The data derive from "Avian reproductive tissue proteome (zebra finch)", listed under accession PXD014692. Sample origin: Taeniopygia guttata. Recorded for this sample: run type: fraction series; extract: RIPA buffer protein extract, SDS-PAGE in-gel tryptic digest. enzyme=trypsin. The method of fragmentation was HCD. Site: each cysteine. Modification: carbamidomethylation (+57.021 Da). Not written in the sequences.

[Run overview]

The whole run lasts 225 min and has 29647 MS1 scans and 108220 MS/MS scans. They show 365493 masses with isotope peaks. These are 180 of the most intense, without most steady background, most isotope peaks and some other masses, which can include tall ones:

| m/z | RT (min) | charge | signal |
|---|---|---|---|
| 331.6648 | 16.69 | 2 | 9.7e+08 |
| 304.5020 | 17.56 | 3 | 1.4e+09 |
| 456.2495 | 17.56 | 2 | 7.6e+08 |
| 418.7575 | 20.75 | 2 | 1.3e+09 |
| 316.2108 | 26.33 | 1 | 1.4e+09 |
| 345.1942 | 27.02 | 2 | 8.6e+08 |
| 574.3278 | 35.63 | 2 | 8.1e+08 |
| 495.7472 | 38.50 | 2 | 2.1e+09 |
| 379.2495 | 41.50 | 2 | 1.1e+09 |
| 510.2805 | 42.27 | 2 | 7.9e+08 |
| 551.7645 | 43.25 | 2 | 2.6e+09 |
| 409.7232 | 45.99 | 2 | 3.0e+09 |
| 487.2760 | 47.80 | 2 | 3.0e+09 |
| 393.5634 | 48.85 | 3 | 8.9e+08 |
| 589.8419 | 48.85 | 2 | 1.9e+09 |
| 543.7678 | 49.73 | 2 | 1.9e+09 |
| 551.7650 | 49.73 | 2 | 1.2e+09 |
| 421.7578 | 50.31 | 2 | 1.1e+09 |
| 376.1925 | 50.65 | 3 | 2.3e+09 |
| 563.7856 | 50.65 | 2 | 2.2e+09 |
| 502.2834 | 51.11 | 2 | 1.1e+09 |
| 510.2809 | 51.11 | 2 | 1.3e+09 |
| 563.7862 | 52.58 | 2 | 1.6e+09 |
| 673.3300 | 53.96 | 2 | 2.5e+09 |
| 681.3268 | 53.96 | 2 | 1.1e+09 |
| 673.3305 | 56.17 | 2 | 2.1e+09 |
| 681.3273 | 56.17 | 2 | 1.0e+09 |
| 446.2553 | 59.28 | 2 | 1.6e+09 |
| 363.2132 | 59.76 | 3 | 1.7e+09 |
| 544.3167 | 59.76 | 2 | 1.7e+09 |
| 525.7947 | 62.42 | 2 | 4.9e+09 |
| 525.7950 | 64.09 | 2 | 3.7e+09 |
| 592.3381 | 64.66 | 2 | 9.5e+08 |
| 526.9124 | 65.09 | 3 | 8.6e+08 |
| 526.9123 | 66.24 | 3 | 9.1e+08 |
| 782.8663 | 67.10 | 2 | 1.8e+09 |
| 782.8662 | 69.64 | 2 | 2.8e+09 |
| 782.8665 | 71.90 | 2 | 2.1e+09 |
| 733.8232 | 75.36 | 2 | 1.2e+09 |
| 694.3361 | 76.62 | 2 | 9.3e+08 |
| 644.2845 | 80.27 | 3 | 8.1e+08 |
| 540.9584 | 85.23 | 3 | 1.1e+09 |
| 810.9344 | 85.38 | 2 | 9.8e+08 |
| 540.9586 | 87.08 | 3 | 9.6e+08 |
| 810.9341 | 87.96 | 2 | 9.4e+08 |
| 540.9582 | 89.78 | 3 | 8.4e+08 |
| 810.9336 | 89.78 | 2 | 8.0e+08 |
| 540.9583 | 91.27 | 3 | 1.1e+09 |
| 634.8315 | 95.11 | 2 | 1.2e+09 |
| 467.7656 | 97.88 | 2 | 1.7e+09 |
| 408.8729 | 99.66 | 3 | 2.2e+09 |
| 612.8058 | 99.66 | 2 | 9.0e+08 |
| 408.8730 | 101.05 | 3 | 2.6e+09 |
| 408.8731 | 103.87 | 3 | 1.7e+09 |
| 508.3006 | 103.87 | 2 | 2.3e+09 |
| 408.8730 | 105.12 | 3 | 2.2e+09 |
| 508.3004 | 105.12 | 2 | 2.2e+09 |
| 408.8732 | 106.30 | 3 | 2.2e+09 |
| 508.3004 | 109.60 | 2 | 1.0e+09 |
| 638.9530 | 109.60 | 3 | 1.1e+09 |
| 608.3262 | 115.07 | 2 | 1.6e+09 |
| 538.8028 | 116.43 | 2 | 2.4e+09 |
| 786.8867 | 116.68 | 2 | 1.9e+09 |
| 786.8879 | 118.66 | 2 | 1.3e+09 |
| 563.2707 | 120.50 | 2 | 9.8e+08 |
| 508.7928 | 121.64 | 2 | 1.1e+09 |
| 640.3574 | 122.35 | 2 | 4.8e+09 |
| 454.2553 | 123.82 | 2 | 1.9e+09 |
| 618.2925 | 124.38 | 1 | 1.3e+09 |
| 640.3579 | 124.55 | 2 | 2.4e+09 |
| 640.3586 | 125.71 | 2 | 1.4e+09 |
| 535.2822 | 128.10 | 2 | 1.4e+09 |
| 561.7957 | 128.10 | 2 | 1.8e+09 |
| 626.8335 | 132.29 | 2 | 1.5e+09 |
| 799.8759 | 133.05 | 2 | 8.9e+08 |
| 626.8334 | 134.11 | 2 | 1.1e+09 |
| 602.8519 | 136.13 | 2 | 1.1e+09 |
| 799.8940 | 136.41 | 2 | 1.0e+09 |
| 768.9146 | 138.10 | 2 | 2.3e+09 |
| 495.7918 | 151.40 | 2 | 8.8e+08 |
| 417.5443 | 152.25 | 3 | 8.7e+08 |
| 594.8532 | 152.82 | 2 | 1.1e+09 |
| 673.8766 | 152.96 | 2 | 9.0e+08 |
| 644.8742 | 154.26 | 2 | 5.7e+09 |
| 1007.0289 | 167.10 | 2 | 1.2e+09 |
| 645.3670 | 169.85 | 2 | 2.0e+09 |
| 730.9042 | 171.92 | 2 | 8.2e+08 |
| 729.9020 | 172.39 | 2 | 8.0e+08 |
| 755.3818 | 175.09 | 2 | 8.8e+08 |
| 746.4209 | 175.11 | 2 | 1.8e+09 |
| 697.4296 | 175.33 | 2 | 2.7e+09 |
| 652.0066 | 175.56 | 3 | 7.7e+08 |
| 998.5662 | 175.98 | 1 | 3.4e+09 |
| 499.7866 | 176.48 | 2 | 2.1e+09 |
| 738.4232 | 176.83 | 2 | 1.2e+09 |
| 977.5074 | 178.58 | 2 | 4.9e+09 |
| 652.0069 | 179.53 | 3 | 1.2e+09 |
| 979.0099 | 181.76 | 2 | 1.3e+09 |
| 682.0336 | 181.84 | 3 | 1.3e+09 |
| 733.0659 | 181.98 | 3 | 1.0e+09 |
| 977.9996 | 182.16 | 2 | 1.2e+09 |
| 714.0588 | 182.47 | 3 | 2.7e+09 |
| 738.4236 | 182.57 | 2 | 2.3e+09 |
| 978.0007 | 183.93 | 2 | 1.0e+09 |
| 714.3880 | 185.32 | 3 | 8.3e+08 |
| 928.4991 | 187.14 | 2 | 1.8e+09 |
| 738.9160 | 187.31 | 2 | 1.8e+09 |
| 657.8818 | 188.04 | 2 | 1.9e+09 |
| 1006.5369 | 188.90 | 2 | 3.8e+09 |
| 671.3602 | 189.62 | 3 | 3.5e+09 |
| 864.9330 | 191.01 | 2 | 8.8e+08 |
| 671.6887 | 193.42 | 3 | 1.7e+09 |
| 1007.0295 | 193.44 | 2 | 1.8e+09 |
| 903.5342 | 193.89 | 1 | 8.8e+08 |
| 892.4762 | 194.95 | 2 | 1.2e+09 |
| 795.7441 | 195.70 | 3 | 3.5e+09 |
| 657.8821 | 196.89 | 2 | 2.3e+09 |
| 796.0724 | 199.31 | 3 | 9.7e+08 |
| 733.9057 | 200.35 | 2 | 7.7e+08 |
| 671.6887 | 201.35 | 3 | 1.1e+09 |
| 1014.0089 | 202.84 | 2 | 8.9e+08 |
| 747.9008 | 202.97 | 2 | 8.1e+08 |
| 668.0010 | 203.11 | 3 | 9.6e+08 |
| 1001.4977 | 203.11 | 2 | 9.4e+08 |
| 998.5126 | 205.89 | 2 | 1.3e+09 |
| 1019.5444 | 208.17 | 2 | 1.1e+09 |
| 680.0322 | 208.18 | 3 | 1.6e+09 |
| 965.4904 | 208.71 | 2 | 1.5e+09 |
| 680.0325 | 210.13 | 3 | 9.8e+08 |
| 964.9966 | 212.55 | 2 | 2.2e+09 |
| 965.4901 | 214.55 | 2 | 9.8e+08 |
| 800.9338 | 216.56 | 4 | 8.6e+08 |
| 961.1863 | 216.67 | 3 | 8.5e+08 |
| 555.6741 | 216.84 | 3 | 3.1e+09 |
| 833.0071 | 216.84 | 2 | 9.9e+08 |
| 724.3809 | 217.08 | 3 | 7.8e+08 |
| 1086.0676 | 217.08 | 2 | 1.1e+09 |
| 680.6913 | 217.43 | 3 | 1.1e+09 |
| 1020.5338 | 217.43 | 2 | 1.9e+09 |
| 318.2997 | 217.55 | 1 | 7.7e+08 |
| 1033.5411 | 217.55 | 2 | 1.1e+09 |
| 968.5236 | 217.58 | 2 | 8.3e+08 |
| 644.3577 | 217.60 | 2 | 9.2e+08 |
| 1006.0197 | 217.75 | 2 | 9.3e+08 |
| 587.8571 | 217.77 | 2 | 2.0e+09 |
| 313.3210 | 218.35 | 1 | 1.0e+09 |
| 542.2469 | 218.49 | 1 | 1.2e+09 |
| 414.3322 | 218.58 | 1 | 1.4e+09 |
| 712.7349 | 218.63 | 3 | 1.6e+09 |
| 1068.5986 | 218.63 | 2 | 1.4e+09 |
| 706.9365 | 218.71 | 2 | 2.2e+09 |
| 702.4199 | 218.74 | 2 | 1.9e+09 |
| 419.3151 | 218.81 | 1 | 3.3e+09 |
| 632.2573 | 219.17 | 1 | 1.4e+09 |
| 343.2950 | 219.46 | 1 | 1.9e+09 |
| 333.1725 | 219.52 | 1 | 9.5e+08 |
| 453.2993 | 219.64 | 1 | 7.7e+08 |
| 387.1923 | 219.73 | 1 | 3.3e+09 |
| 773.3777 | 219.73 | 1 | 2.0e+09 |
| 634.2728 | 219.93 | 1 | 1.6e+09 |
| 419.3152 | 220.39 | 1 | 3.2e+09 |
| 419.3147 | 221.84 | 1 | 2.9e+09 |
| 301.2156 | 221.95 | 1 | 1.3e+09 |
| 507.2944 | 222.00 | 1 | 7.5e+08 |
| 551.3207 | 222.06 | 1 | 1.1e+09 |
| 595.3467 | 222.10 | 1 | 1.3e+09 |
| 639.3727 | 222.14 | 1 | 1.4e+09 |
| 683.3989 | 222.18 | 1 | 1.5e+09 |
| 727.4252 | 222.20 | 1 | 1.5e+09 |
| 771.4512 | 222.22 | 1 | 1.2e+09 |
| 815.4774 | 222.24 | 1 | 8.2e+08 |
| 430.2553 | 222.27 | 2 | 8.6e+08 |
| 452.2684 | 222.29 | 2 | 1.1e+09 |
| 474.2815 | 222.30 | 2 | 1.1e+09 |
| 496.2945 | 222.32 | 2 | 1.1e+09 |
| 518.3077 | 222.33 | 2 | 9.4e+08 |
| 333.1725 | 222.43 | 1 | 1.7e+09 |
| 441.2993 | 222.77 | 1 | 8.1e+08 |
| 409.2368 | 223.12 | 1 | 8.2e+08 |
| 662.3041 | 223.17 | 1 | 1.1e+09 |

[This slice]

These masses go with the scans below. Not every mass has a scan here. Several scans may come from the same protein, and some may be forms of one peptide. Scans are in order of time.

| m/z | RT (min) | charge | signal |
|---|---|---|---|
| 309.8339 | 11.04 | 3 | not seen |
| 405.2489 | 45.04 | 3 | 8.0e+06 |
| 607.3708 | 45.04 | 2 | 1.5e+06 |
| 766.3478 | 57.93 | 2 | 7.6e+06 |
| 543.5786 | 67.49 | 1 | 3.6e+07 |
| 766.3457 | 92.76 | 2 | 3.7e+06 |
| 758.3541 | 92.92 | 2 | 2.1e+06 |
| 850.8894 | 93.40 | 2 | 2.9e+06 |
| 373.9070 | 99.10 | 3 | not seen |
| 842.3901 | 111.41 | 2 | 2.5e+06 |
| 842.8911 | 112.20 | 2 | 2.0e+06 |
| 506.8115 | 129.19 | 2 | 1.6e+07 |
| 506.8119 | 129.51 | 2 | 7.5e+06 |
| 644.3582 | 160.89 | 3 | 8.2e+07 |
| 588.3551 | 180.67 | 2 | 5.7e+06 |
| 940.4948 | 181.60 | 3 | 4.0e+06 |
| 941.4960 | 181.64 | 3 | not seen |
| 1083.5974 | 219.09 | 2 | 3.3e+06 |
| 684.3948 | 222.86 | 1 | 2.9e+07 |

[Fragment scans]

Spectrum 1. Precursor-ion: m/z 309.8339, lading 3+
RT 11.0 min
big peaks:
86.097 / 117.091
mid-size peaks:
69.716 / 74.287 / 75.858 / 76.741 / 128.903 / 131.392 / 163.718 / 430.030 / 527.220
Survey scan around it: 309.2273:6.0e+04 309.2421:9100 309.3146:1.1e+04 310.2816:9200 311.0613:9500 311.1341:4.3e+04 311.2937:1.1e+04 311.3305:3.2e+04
Proposed peptide: not identified

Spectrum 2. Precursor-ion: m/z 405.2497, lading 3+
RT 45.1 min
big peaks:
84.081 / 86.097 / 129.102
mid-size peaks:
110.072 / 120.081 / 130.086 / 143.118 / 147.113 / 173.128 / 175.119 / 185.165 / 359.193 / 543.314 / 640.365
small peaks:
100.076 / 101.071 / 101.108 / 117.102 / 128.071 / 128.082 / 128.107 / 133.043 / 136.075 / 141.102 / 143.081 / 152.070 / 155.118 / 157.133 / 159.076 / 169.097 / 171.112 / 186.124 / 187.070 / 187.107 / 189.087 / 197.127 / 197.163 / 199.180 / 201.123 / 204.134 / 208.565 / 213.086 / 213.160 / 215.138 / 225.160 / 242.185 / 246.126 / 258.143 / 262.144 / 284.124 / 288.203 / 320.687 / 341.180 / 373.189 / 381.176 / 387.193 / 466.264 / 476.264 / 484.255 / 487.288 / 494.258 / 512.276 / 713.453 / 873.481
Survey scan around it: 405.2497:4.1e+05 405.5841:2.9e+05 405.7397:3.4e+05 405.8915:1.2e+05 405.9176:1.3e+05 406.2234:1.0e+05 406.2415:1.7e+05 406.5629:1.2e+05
Proposed peptide: KLVCLLKPDK
Est. probability: 0.99
Next best: none found
Ions assigned:
- Imm-K-NH3, 84.081
- Imm-L/I, 86.097
- a1, 101.108
- y1-H2O, 129.102
- y1-NH3, 130.086
- Imm-C(cam), 133.043
- y1, 147.113
- b2-NH3, 225.160
- b2, 242.185
- y2, 262.144
- y3-H2O, 341.180
- y3, 359.193
- LVC internal, 373.189
- b4-NH3, 484.255
- y4, 487.288
- y9++, 543.314
- y6, 713.453
- y7, 873.481

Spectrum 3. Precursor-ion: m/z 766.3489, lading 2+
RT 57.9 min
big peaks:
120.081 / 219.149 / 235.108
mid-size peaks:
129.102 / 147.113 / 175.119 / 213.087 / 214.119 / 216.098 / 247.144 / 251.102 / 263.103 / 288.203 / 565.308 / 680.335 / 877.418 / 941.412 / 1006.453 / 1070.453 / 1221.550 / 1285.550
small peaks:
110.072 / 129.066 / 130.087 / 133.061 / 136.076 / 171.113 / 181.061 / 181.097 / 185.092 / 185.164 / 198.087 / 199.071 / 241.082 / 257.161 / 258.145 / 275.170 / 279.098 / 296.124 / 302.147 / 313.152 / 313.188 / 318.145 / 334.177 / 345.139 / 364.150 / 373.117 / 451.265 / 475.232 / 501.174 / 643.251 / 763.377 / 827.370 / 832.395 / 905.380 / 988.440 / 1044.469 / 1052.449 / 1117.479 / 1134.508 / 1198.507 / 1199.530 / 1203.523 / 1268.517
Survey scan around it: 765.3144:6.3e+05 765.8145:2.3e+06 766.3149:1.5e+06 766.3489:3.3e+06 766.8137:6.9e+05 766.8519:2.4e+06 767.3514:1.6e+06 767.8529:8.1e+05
Proposed peptide: FVSQENM[Oxidation]DNYLR
Est. probability: 0.99
Next best: none found
Ions assigned:
- Imm-F, 120.081
- Imm-Y, 136.076
- y1, 175.119
- SQ-H2O internal, 198.087
- SQ internal, 216.098
- a2, 219.149
- b2, 247.144
- y2, 288.203
- b3, 334.177
- SQE internal, 345.139
- y3, 451.265
- y4, 565.308
- y5, 680.335
- y6-CH4SO, 763.377
- y6, 827.370
- y7-CH4SO, 877.418
- y7, 941.412
- y8-CH4SO, 1006.453
- y8-H2O, 1052.449
- y8, 1070.453
- y9-CH4SO, 1134.508
- y9, 1198.507
- y10-CH4SO, 1221.550
- y10-NH3, 1268.517
- y10, 1285.550

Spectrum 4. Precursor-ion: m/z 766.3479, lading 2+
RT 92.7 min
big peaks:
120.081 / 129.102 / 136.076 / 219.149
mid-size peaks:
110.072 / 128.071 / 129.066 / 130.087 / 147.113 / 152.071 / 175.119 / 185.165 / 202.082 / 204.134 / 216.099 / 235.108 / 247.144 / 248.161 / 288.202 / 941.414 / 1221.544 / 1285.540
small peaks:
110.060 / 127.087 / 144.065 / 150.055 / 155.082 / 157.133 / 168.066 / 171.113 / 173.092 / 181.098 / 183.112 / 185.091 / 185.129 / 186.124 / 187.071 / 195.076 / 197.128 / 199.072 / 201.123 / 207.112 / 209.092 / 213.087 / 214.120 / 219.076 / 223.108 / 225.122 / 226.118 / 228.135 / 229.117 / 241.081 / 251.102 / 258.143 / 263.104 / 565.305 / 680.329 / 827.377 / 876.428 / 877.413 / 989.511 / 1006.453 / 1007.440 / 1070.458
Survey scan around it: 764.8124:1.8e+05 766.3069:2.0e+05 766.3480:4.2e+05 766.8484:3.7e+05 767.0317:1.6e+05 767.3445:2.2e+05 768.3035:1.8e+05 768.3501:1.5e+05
The same precursor as scan 3, but 35 min later. The peaks in common include that scan's y1, y2, y4, y5, y6, y7, y8 and y10.
Proposed peptide: FVSQENM[Oxidation]DNYLR
Est. probability: 0.99
Next best: none found
Ions assigned:
- Imm-F, 120.081
- Imm-Y, 136.076
- y1, 175.119
- SQ internal, 216.099
- a2, 219.149
- b2, 247.144
- y2, 288.202
- y4, 565.305
- y5, 680.329
- y6, 827.377
- y7-CH4SO, 877.413
- y7, 941.414
- y8-CH4SO, 1006.453
- y8, 1070.458
- y10-CH4SO, 1221.544
- y10, 1285.540

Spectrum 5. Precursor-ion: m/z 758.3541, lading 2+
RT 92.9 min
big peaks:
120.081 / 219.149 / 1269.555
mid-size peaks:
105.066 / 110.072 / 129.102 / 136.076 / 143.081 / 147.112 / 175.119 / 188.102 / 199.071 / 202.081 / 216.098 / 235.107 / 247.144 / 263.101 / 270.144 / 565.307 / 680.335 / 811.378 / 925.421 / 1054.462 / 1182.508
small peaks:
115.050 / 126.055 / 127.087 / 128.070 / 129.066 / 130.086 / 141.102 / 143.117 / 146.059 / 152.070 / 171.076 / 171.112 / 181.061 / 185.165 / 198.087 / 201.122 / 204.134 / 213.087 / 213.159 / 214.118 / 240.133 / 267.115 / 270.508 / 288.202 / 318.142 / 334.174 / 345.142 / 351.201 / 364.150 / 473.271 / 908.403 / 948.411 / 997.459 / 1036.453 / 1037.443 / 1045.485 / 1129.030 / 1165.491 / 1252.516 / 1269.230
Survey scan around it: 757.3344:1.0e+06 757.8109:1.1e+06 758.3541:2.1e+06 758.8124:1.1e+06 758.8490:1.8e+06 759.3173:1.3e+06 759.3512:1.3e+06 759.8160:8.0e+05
Relative to scan 4, the neutral mass is about 15.99 Da lighter. Shared peaks include scan 4's b2, y1, y2, y4 and y5. Shifted by that mass: that scan's y6 to 811.378, y7 to 925.421, y8 to 1054.462, y10 to 1269.555.
Proposed peptide: FVSQENMDNYLR
Est. probability: 0.90
Next best: none found
Ions assigned:
- Imm-F, 120.081
- Imm-Y, 136.076
- y1, 175.119
- SQ-CO internal, 188.102
- SQ-H2O internal, 198.087
- SQ internal, 216.098
- a2, 219.149
- b2, 247.144
- y2, 288.202
- b3, 334.174
- SQE internal, 345.142
- y4, 565.307
- y5, 680.335
- y6, 811.378
- y7-NH3, 908.403
- y7, 925.421
- y8-H2O, 1036.453
- y8-NH3, 1037.443
- y8, 1054.462
- y9-NH3, 1165.491
- y9, 1182.508
- y10-NH3, 1252.516
- y10, 1269.555

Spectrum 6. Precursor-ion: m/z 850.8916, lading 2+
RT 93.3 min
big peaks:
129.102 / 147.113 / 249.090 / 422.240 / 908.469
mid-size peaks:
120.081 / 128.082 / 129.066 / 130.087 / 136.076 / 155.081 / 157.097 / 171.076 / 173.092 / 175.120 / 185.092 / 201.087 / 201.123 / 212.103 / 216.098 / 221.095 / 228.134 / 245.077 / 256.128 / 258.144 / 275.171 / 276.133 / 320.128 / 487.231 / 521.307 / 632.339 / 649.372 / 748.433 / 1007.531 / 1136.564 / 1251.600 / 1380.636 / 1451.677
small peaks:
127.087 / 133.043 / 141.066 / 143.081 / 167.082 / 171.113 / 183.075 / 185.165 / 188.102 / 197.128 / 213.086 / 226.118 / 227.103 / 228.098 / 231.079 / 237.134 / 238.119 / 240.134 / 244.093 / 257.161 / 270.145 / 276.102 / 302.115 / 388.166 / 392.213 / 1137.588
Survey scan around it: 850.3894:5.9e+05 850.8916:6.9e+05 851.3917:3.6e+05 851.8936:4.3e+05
Proposed peptide: M[Oxidation]TAEDEVCVQVFQK with an M+1 precursor
Est. probability: 0.99
Next best: none found
Ions assigned:
- Imm-F, 120.081
- y1-H2O, 129.102
- y1-NH3, 130.087
- Imm-C(cam), 133.043
- y1, 147.113
- TA-H2O internal, 155.081
- TA internal, 173.092
- AE-H2O internal, 183.075
- b2-CH4SO, 185.092
- AE internal, 201.087
- a2, 221.095
- VQ internal, 228.134
- b2-H2O, 231.079
- ED internal, 245.077
- b2, 249.090
- b3-CH4SO, 256.128
- y2-H2O, 257.161
- y2-NH3, 258.144
- y2, 275.171
- FQ internal, 276.133
- b3-H2O, 302.115
- b3, 320.128
- CVQ internal, 388.166
- y3, 422.240
- VCVQ internal, 487.231
- y4, 521.307
- y5-NH3, 632.339
- y5, 649.372
- y6, 748.433
- y7, 908.469
- y8, 1007.531
- y9, 1136.564
- y10, 1251.600
- y11, 1380.636
- y12, 1451.677

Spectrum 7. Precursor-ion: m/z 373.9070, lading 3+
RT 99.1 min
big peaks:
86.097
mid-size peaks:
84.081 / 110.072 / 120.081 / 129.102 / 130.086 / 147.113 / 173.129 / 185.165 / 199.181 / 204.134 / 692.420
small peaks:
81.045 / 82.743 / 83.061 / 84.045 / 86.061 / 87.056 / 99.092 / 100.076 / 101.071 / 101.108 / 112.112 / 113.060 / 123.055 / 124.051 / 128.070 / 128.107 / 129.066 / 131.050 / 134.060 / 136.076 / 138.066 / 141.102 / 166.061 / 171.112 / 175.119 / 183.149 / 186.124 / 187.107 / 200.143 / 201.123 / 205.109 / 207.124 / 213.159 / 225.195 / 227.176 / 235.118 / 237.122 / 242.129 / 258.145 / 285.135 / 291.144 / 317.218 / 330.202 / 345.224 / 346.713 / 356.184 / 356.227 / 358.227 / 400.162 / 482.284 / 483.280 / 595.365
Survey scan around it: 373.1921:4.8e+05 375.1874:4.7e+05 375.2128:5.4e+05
Proposed peptide: LLSIPIHGIR with an M+1 precursor
Est. probability: 0.75
Next best: SLRLKFGLGK with an M+1 precursor (0.05); something unlisted (0.20)
The evidence is split between these peptides.
Ions assigned (first sequence):
- Imm-L/I, 86.097
- Imm-H, 110.072
- y1, 175.119
- a2, 199.181
- b2, 227.176
- y3, 345.224
- y6++, 346.713
- y4, 482.284
- y5, 595.365
- y6, 692.420

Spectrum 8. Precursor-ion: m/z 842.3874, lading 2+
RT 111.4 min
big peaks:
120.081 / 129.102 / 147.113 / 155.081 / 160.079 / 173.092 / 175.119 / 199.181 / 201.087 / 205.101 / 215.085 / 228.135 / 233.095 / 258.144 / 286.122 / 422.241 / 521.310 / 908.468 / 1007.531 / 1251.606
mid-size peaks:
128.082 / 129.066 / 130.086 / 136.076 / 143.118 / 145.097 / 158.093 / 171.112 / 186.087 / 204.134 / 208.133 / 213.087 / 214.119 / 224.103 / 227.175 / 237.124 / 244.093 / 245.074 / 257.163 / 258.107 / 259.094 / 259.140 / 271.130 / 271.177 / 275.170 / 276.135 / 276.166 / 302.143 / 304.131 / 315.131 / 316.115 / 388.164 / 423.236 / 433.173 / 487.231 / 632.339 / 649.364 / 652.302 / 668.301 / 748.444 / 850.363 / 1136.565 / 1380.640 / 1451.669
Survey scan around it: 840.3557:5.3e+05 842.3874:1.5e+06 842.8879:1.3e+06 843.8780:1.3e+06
Proposed peptide: MTAEDEVCVQVFQK
Est. probability: 0.99
Next best: none found
Ions assigned:
- Imm-F, 120.081
- y1-H2O, 129.102
- y1-NH3, 130.086
- TA-CO internal, 145.097
- y1, 147.113
- TA-H2O internal, 155.081
- TA internal, 173.092
- AE internal, 201.087
- a2, 205.101
- b2-H2O, 215.085
- VQ internal, 228.135
- b2, 233.095
- ED internal, 245.074
- y2-NH3, 258.144
- y2, 275.170
- a3, 276.135
- b3-H2O, 286.122
- b3, 304.131
- AED internal, 316.115
- CVQ internal, 388.164
- y3, 422.241
- b4, 433.173
- VCVQ internal, 487.231
- y4, 521.310
- y5-NH3, 632.339
- y5, 649.364
- y6, 748.444
- y7, 908.468
- y8, 1007.531
- y9, 1136.565
- y10, 1251.606
- y11, 1380.640
- y12, 1451.669

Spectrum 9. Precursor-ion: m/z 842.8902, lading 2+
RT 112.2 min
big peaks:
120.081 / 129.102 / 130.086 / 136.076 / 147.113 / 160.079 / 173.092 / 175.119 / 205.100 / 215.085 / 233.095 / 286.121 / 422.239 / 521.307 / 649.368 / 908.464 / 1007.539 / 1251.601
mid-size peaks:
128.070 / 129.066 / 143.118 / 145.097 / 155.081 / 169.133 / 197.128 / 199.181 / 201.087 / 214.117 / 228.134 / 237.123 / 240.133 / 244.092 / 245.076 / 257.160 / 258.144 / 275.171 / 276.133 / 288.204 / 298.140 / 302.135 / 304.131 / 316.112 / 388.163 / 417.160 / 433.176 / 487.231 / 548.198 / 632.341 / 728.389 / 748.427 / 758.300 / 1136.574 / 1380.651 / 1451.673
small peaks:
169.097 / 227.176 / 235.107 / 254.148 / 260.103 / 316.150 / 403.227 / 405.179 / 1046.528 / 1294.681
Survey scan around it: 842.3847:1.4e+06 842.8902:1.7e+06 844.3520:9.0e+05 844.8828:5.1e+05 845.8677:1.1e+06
Proposed peptide: MTAEDEVCVQVFQK with an M+1 precursor
Est. probability: 0.99
Next best: none found
Ions assigned:
- Imm-F, 120.081
- y1-H2O, 129.102
- y1-NH3, 130.086
- TA-CO internal, 145.097
- y1, 147.113
- TA-H2O internal, 155.081
- TA internal, 173.092
- AE internal, 201.087
- a2, 205.100
- b2-H2O, 215.085
- VQ internal, 228.134
- b2, 233.095
- ED internal, 245.076
- y2-H2O, 257.160
- y2-NH3, 258.144
- y2, 275.171
- a3, 276.133
- b3-H2O, 286.121
- TAE internal, 302.135
- b3, 304.131
- AED internal, 316.112
- CVQ internal, 388.163
- a4, 405.179
- TAED internal, 417.160
- y3, 422.239
- b4, 433.176
- VCVQ internal, 487.231
- y4, 521.307
- b5, 548.198
- y5-NH3, 632.341
- y5, 649.368
- y6, 748.427
- b7-H2O, 758.300
- y7, 908.464
- y8, 1007.539
- y9, 1136.574
- y10, 1251.601
- y11, 1380.651
- y12, 1451.673

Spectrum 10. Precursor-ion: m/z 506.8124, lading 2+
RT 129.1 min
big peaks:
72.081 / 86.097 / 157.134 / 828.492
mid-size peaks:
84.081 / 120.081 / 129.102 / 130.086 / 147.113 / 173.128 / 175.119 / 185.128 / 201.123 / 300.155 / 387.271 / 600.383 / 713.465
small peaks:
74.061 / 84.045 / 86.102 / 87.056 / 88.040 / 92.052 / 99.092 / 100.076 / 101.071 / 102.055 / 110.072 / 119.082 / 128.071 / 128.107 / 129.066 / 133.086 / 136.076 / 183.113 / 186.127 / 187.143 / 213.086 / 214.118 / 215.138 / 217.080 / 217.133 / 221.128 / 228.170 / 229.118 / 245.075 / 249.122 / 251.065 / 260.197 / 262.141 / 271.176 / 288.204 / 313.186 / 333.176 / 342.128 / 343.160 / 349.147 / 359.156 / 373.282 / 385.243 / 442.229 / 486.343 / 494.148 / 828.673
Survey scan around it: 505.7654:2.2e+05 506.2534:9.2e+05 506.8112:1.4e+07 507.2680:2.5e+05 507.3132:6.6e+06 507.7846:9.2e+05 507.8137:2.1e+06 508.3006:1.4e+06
Proposed peptide: ALDINVVLR
Est. probability: 0.99
Next best: none found
Ions assigned:
- Imm-V, 72.081
- Imm-L/I, 86.097
- Imm-N, 87.056
- Imm-D, 88.040
- a2, 157.134
- y1, 175.119
- b2, 185.128
- LD-CO internal, 201.123
- NV internal, 214.118
- LD internal, 229.118
- y2-NH3, 271.176
- y2, 288.204
- b3, 300.155
- NVV internal, 313.186
- DIN internal, 343.160
- y3, 387.271
- DINV internal, 442.229
- y4, 486.343
- y5, 600.383
- y6, 713.465
- y7, 828.492

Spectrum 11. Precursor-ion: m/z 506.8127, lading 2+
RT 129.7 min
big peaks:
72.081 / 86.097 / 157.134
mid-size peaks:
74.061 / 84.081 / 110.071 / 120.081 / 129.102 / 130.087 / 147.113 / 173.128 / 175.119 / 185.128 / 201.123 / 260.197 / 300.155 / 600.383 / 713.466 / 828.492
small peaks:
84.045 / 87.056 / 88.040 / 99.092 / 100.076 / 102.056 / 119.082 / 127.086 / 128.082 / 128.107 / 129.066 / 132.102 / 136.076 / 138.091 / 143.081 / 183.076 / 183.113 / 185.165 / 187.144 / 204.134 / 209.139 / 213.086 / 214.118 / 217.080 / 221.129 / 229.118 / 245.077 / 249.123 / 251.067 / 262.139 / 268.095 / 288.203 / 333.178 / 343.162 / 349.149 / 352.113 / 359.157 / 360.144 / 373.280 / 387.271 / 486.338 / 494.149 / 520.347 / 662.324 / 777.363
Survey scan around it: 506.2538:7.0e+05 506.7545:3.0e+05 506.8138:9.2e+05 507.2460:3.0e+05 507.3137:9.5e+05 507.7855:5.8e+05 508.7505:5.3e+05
The same precursor as scan 10. The peaks in common include scan 10's b3, y1, y2, y3, y4, y5, y6 and y7.
Proposed peptide: ALDINVVLR
Est. probability: 0.99
Next best: none found
Ions assigned:
- Imm-V, 72.081
- Imm-L/I, 86.097
- Imm-N, 87.056
- Imm-D, 88.040
- a2, 157.134
- y1, 175.119
- b2, 185.128
- LD-CO internal, 201.123
- NV internal, 214.118
- LD internal, 229.118
- y2, 288.203
- b3, 300.155
- DIN internal, 343.162
- y3, 387.271
- y4, 486.338
- y5, 600.383
- y6, 713.466
- y7, 828.492

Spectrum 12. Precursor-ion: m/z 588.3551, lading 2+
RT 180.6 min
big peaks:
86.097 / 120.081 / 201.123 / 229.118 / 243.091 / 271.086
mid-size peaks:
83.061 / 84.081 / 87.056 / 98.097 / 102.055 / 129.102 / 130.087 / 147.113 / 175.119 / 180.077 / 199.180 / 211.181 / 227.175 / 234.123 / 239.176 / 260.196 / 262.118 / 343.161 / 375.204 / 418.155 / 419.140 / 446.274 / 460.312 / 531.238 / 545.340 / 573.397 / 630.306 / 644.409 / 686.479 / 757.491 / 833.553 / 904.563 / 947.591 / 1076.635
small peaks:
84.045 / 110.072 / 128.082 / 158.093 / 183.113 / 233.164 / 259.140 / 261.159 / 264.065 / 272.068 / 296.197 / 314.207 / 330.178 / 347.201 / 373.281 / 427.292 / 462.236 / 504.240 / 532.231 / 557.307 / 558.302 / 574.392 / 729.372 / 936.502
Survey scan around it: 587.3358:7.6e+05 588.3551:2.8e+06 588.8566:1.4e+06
Proposed peptide: VENFIISLIK
Est. probability: 0.99
Next best: none found
Ions assigned:
- Imm-E-H2O, 84.045
- Imm-K-NH3, 84.081
- Imm-L/I, 86.097
- Imm-N, 87.056
- Imm-E, 102.055
- Imm-F, 120.081
- y1-H2O, 129.102
- y1-NH3, 130.087
- y1, 147.113
- II-CO internal, 199.180
- a2, 201.123
- II internal, 227.175
- b2, 229.118
- FI-CO internal, 233.164
- NF-CO internal, 234.123
- y2, 260.196
- FI internal, 261.159
- NF internal, 262.118
- IIS-H2O internal, 296.197
- IIS internal, 314.207
- b3, 343.161
- y3, 373.281
- NFI internal, 375.204
- IISL internal, 427.292
- y4, 460.312
- y5, 573.397
- y6, 686.479
- y7, 833.553
- y8, 947.591
- y9, 1076.635

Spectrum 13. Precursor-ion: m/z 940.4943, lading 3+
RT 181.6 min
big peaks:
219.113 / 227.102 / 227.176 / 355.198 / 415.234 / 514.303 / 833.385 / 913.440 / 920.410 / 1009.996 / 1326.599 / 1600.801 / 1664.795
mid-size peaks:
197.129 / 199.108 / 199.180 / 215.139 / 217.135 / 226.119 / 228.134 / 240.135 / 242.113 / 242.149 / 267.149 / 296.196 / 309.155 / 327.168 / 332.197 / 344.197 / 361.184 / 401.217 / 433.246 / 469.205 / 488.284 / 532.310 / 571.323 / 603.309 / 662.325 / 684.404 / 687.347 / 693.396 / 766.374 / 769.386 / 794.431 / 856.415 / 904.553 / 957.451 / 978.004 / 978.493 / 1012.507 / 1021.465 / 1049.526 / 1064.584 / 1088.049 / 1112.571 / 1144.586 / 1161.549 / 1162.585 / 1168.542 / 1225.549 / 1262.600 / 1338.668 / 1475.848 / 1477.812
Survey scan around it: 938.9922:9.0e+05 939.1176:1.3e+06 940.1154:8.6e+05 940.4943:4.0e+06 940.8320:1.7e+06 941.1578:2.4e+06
Proposed peptide: AFLTVLGVPEKPQITGFTSPVM[Oxidation]EGER
Est. probability: 0.99
Next best: none found
Ions assigned:
- b2, 219.113
- b3, 332.197
- PEK internal, 355.198
- y3, 361.184
- b4-H2O, 415.234
- b4, 433.246
- b5-H2O, 514.303
- b5, 532.310
- b7-H2O, 684.404
- PEKPQI internal, 693.396
- y7-CH4SO, 769.386
- y7, 833.385
- y8-CH4SO, 856.415
- y8, 920.410
- y18-CH4SO++, 978.004
- y18++, 1009.996
- y9, 1021.465
- y20++, 1088.049
- y21++, 1144.586
- y11-CH4SO, 1161.549
- y10, 1168.542
- y11, 1225.549
- y12-CH4SO, 1262.600
- y12, 1326.599
- b14-H2O, 1475.848
- y15-CH4SO, 1600.801
- y15, 1664.795

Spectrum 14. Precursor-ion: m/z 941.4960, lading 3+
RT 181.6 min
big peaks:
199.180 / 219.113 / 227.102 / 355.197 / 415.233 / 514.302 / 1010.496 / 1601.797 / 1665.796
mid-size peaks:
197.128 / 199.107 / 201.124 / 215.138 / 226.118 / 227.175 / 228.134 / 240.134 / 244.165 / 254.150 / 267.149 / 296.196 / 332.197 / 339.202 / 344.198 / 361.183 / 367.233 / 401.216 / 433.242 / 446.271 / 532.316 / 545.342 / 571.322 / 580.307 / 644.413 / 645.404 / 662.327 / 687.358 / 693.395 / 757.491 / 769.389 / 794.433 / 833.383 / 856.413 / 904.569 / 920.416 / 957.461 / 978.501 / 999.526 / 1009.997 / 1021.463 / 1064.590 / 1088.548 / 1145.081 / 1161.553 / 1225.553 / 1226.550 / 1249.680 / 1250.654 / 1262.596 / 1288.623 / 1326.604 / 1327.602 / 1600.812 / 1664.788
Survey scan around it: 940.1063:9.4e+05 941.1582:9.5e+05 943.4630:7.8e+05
Proposed peptide: AFLTVLGVPEKPQ[Deamidated]ITGFTSPVM[Oxidation]EGER with an M+2 precursor
Est. probability: 0.45
Next best: AFLTVLGVPEKPQITGFTSPVM[Oxidation]EGER with an M+3 precursor (0.40)
The extra dalton could be deamidation or an isotope peak.
Ions assigned (first sequence):
- b2, 219.113
- GVP internal, 254.150
- b3, 332.197
- PEK internal, 355.197
- y3, 361.183
- LGVP internal, 367.233
- b4-H2O, 415.233
- b4, 433.242
- b5-H2O, 514.302
- b5, 532.316
- b6, 645.404
- y7-CH4SO, 769.389
- y7, 833.383
- y8-CH4SO, 856.413
- y8, 920.416
- y9-CH4SO, 957.461
- y18++, 1010.496
- y9, 1021.463
- y20++, 1088.548
- y21++, 1145.081
- y11-CH4SO, 1161.553
- y11, 1225.553
- y11 13C, 1226.550
- b24-NH3++, 1250.654
- y12-CH4SO, 1262.596
- y12, 1326.604
- y12 13C, 1327.602
- y15, 1665.796

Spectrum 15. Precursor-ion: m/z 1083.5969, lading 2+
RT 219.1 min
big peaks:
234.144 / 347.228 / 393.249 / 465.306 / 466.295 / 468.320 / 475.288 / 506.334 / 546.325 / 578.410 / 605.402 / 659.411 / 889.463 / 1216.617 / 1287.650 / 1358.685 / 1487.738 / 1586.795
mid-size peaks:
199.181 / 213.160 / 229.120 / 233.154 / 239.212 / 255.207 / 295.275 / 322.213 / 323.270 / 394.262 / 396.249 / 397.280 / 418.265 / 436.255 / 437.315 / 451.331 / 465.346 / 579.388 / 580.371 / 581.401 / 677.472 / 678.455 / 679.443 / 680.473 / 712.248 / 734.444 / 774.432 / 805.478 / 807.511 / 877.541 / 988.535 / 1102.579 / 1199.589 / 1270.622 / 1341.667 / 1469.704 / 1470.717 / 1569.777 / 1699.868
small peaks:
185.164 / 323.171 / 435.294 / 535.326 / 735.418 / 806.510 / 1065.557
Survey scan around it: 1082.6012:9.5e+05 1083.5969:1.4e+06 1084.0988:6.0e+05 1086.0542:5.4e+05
Proposed peptide: no reliable match

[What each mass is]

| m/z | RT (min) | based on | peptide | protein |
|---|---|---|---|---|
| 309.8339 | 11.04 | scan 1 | unknown | - |
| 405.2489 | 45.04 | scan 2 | KLVCLLKPDK | RBP5 |
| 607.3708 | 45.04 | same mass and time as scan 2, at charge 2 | KLVCLLKPDK | RBP5 |
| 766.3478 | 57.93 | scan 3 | FVSQENM[Oxidation]DNYLR | RBP5 |
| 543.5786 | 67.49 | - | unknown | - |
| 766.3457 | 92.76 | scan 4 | FVSQENM[Oxidation]DNYLR | RBP5 |
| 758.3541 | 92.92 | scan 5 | FVSQENMDNYLR | RBP5 |
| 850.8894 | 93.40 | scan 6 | M[Oxidation]TAEDEVCVQVFQK with an M+1 precursor | RBP5 |
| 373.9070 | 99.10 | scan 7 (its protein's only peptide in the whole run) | LLSIPIHGIR with an M+1 precursor (uncertain) | IMPA1, if the peptide is right (rests on one peptide) |
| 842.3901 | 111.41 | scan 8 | MTAEDEVCVQVFQK | RBP5 |
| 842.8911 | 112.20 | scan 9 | MTAEDEVCVQVFQK with an M+1 precursor | RBP5 |
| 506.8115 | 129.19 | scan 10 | ALDINVVLR | RBP5 |
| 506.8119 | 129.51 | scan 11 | ALDINVVLR | RBP5 |
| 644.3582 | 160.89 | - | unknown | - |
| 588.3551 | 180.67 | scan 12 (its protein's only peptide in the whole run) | VENFIISLIK | IMPA1 (rests on one peptide) |
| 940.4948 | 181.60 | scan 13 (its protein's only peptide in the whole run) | AFLTVLGVPEKPQITGFTSPVM[Oxidation]EGER | CADM2 (rests on one peptide) |
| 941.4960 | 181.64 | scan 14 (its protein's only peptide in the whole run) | AFLTVLGVPEKPQ[Deamidated]ITGFTSPVM[Oxidation]EGER with an M+2 precursor (uncertain) | CADM2 (rests on one peptide) |
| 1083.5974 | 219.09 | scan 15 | unknown | - |
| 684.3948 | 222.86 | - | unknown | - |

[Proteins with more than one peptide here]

- Scans 2, 3, 4, 5, 6, 8, 9, 10 and 11: 4 peptides of Retinol binding protein 5 (RBP5, H0ZSQ7). These scans cover residues 11-41 and 120-133 of its 135 residues.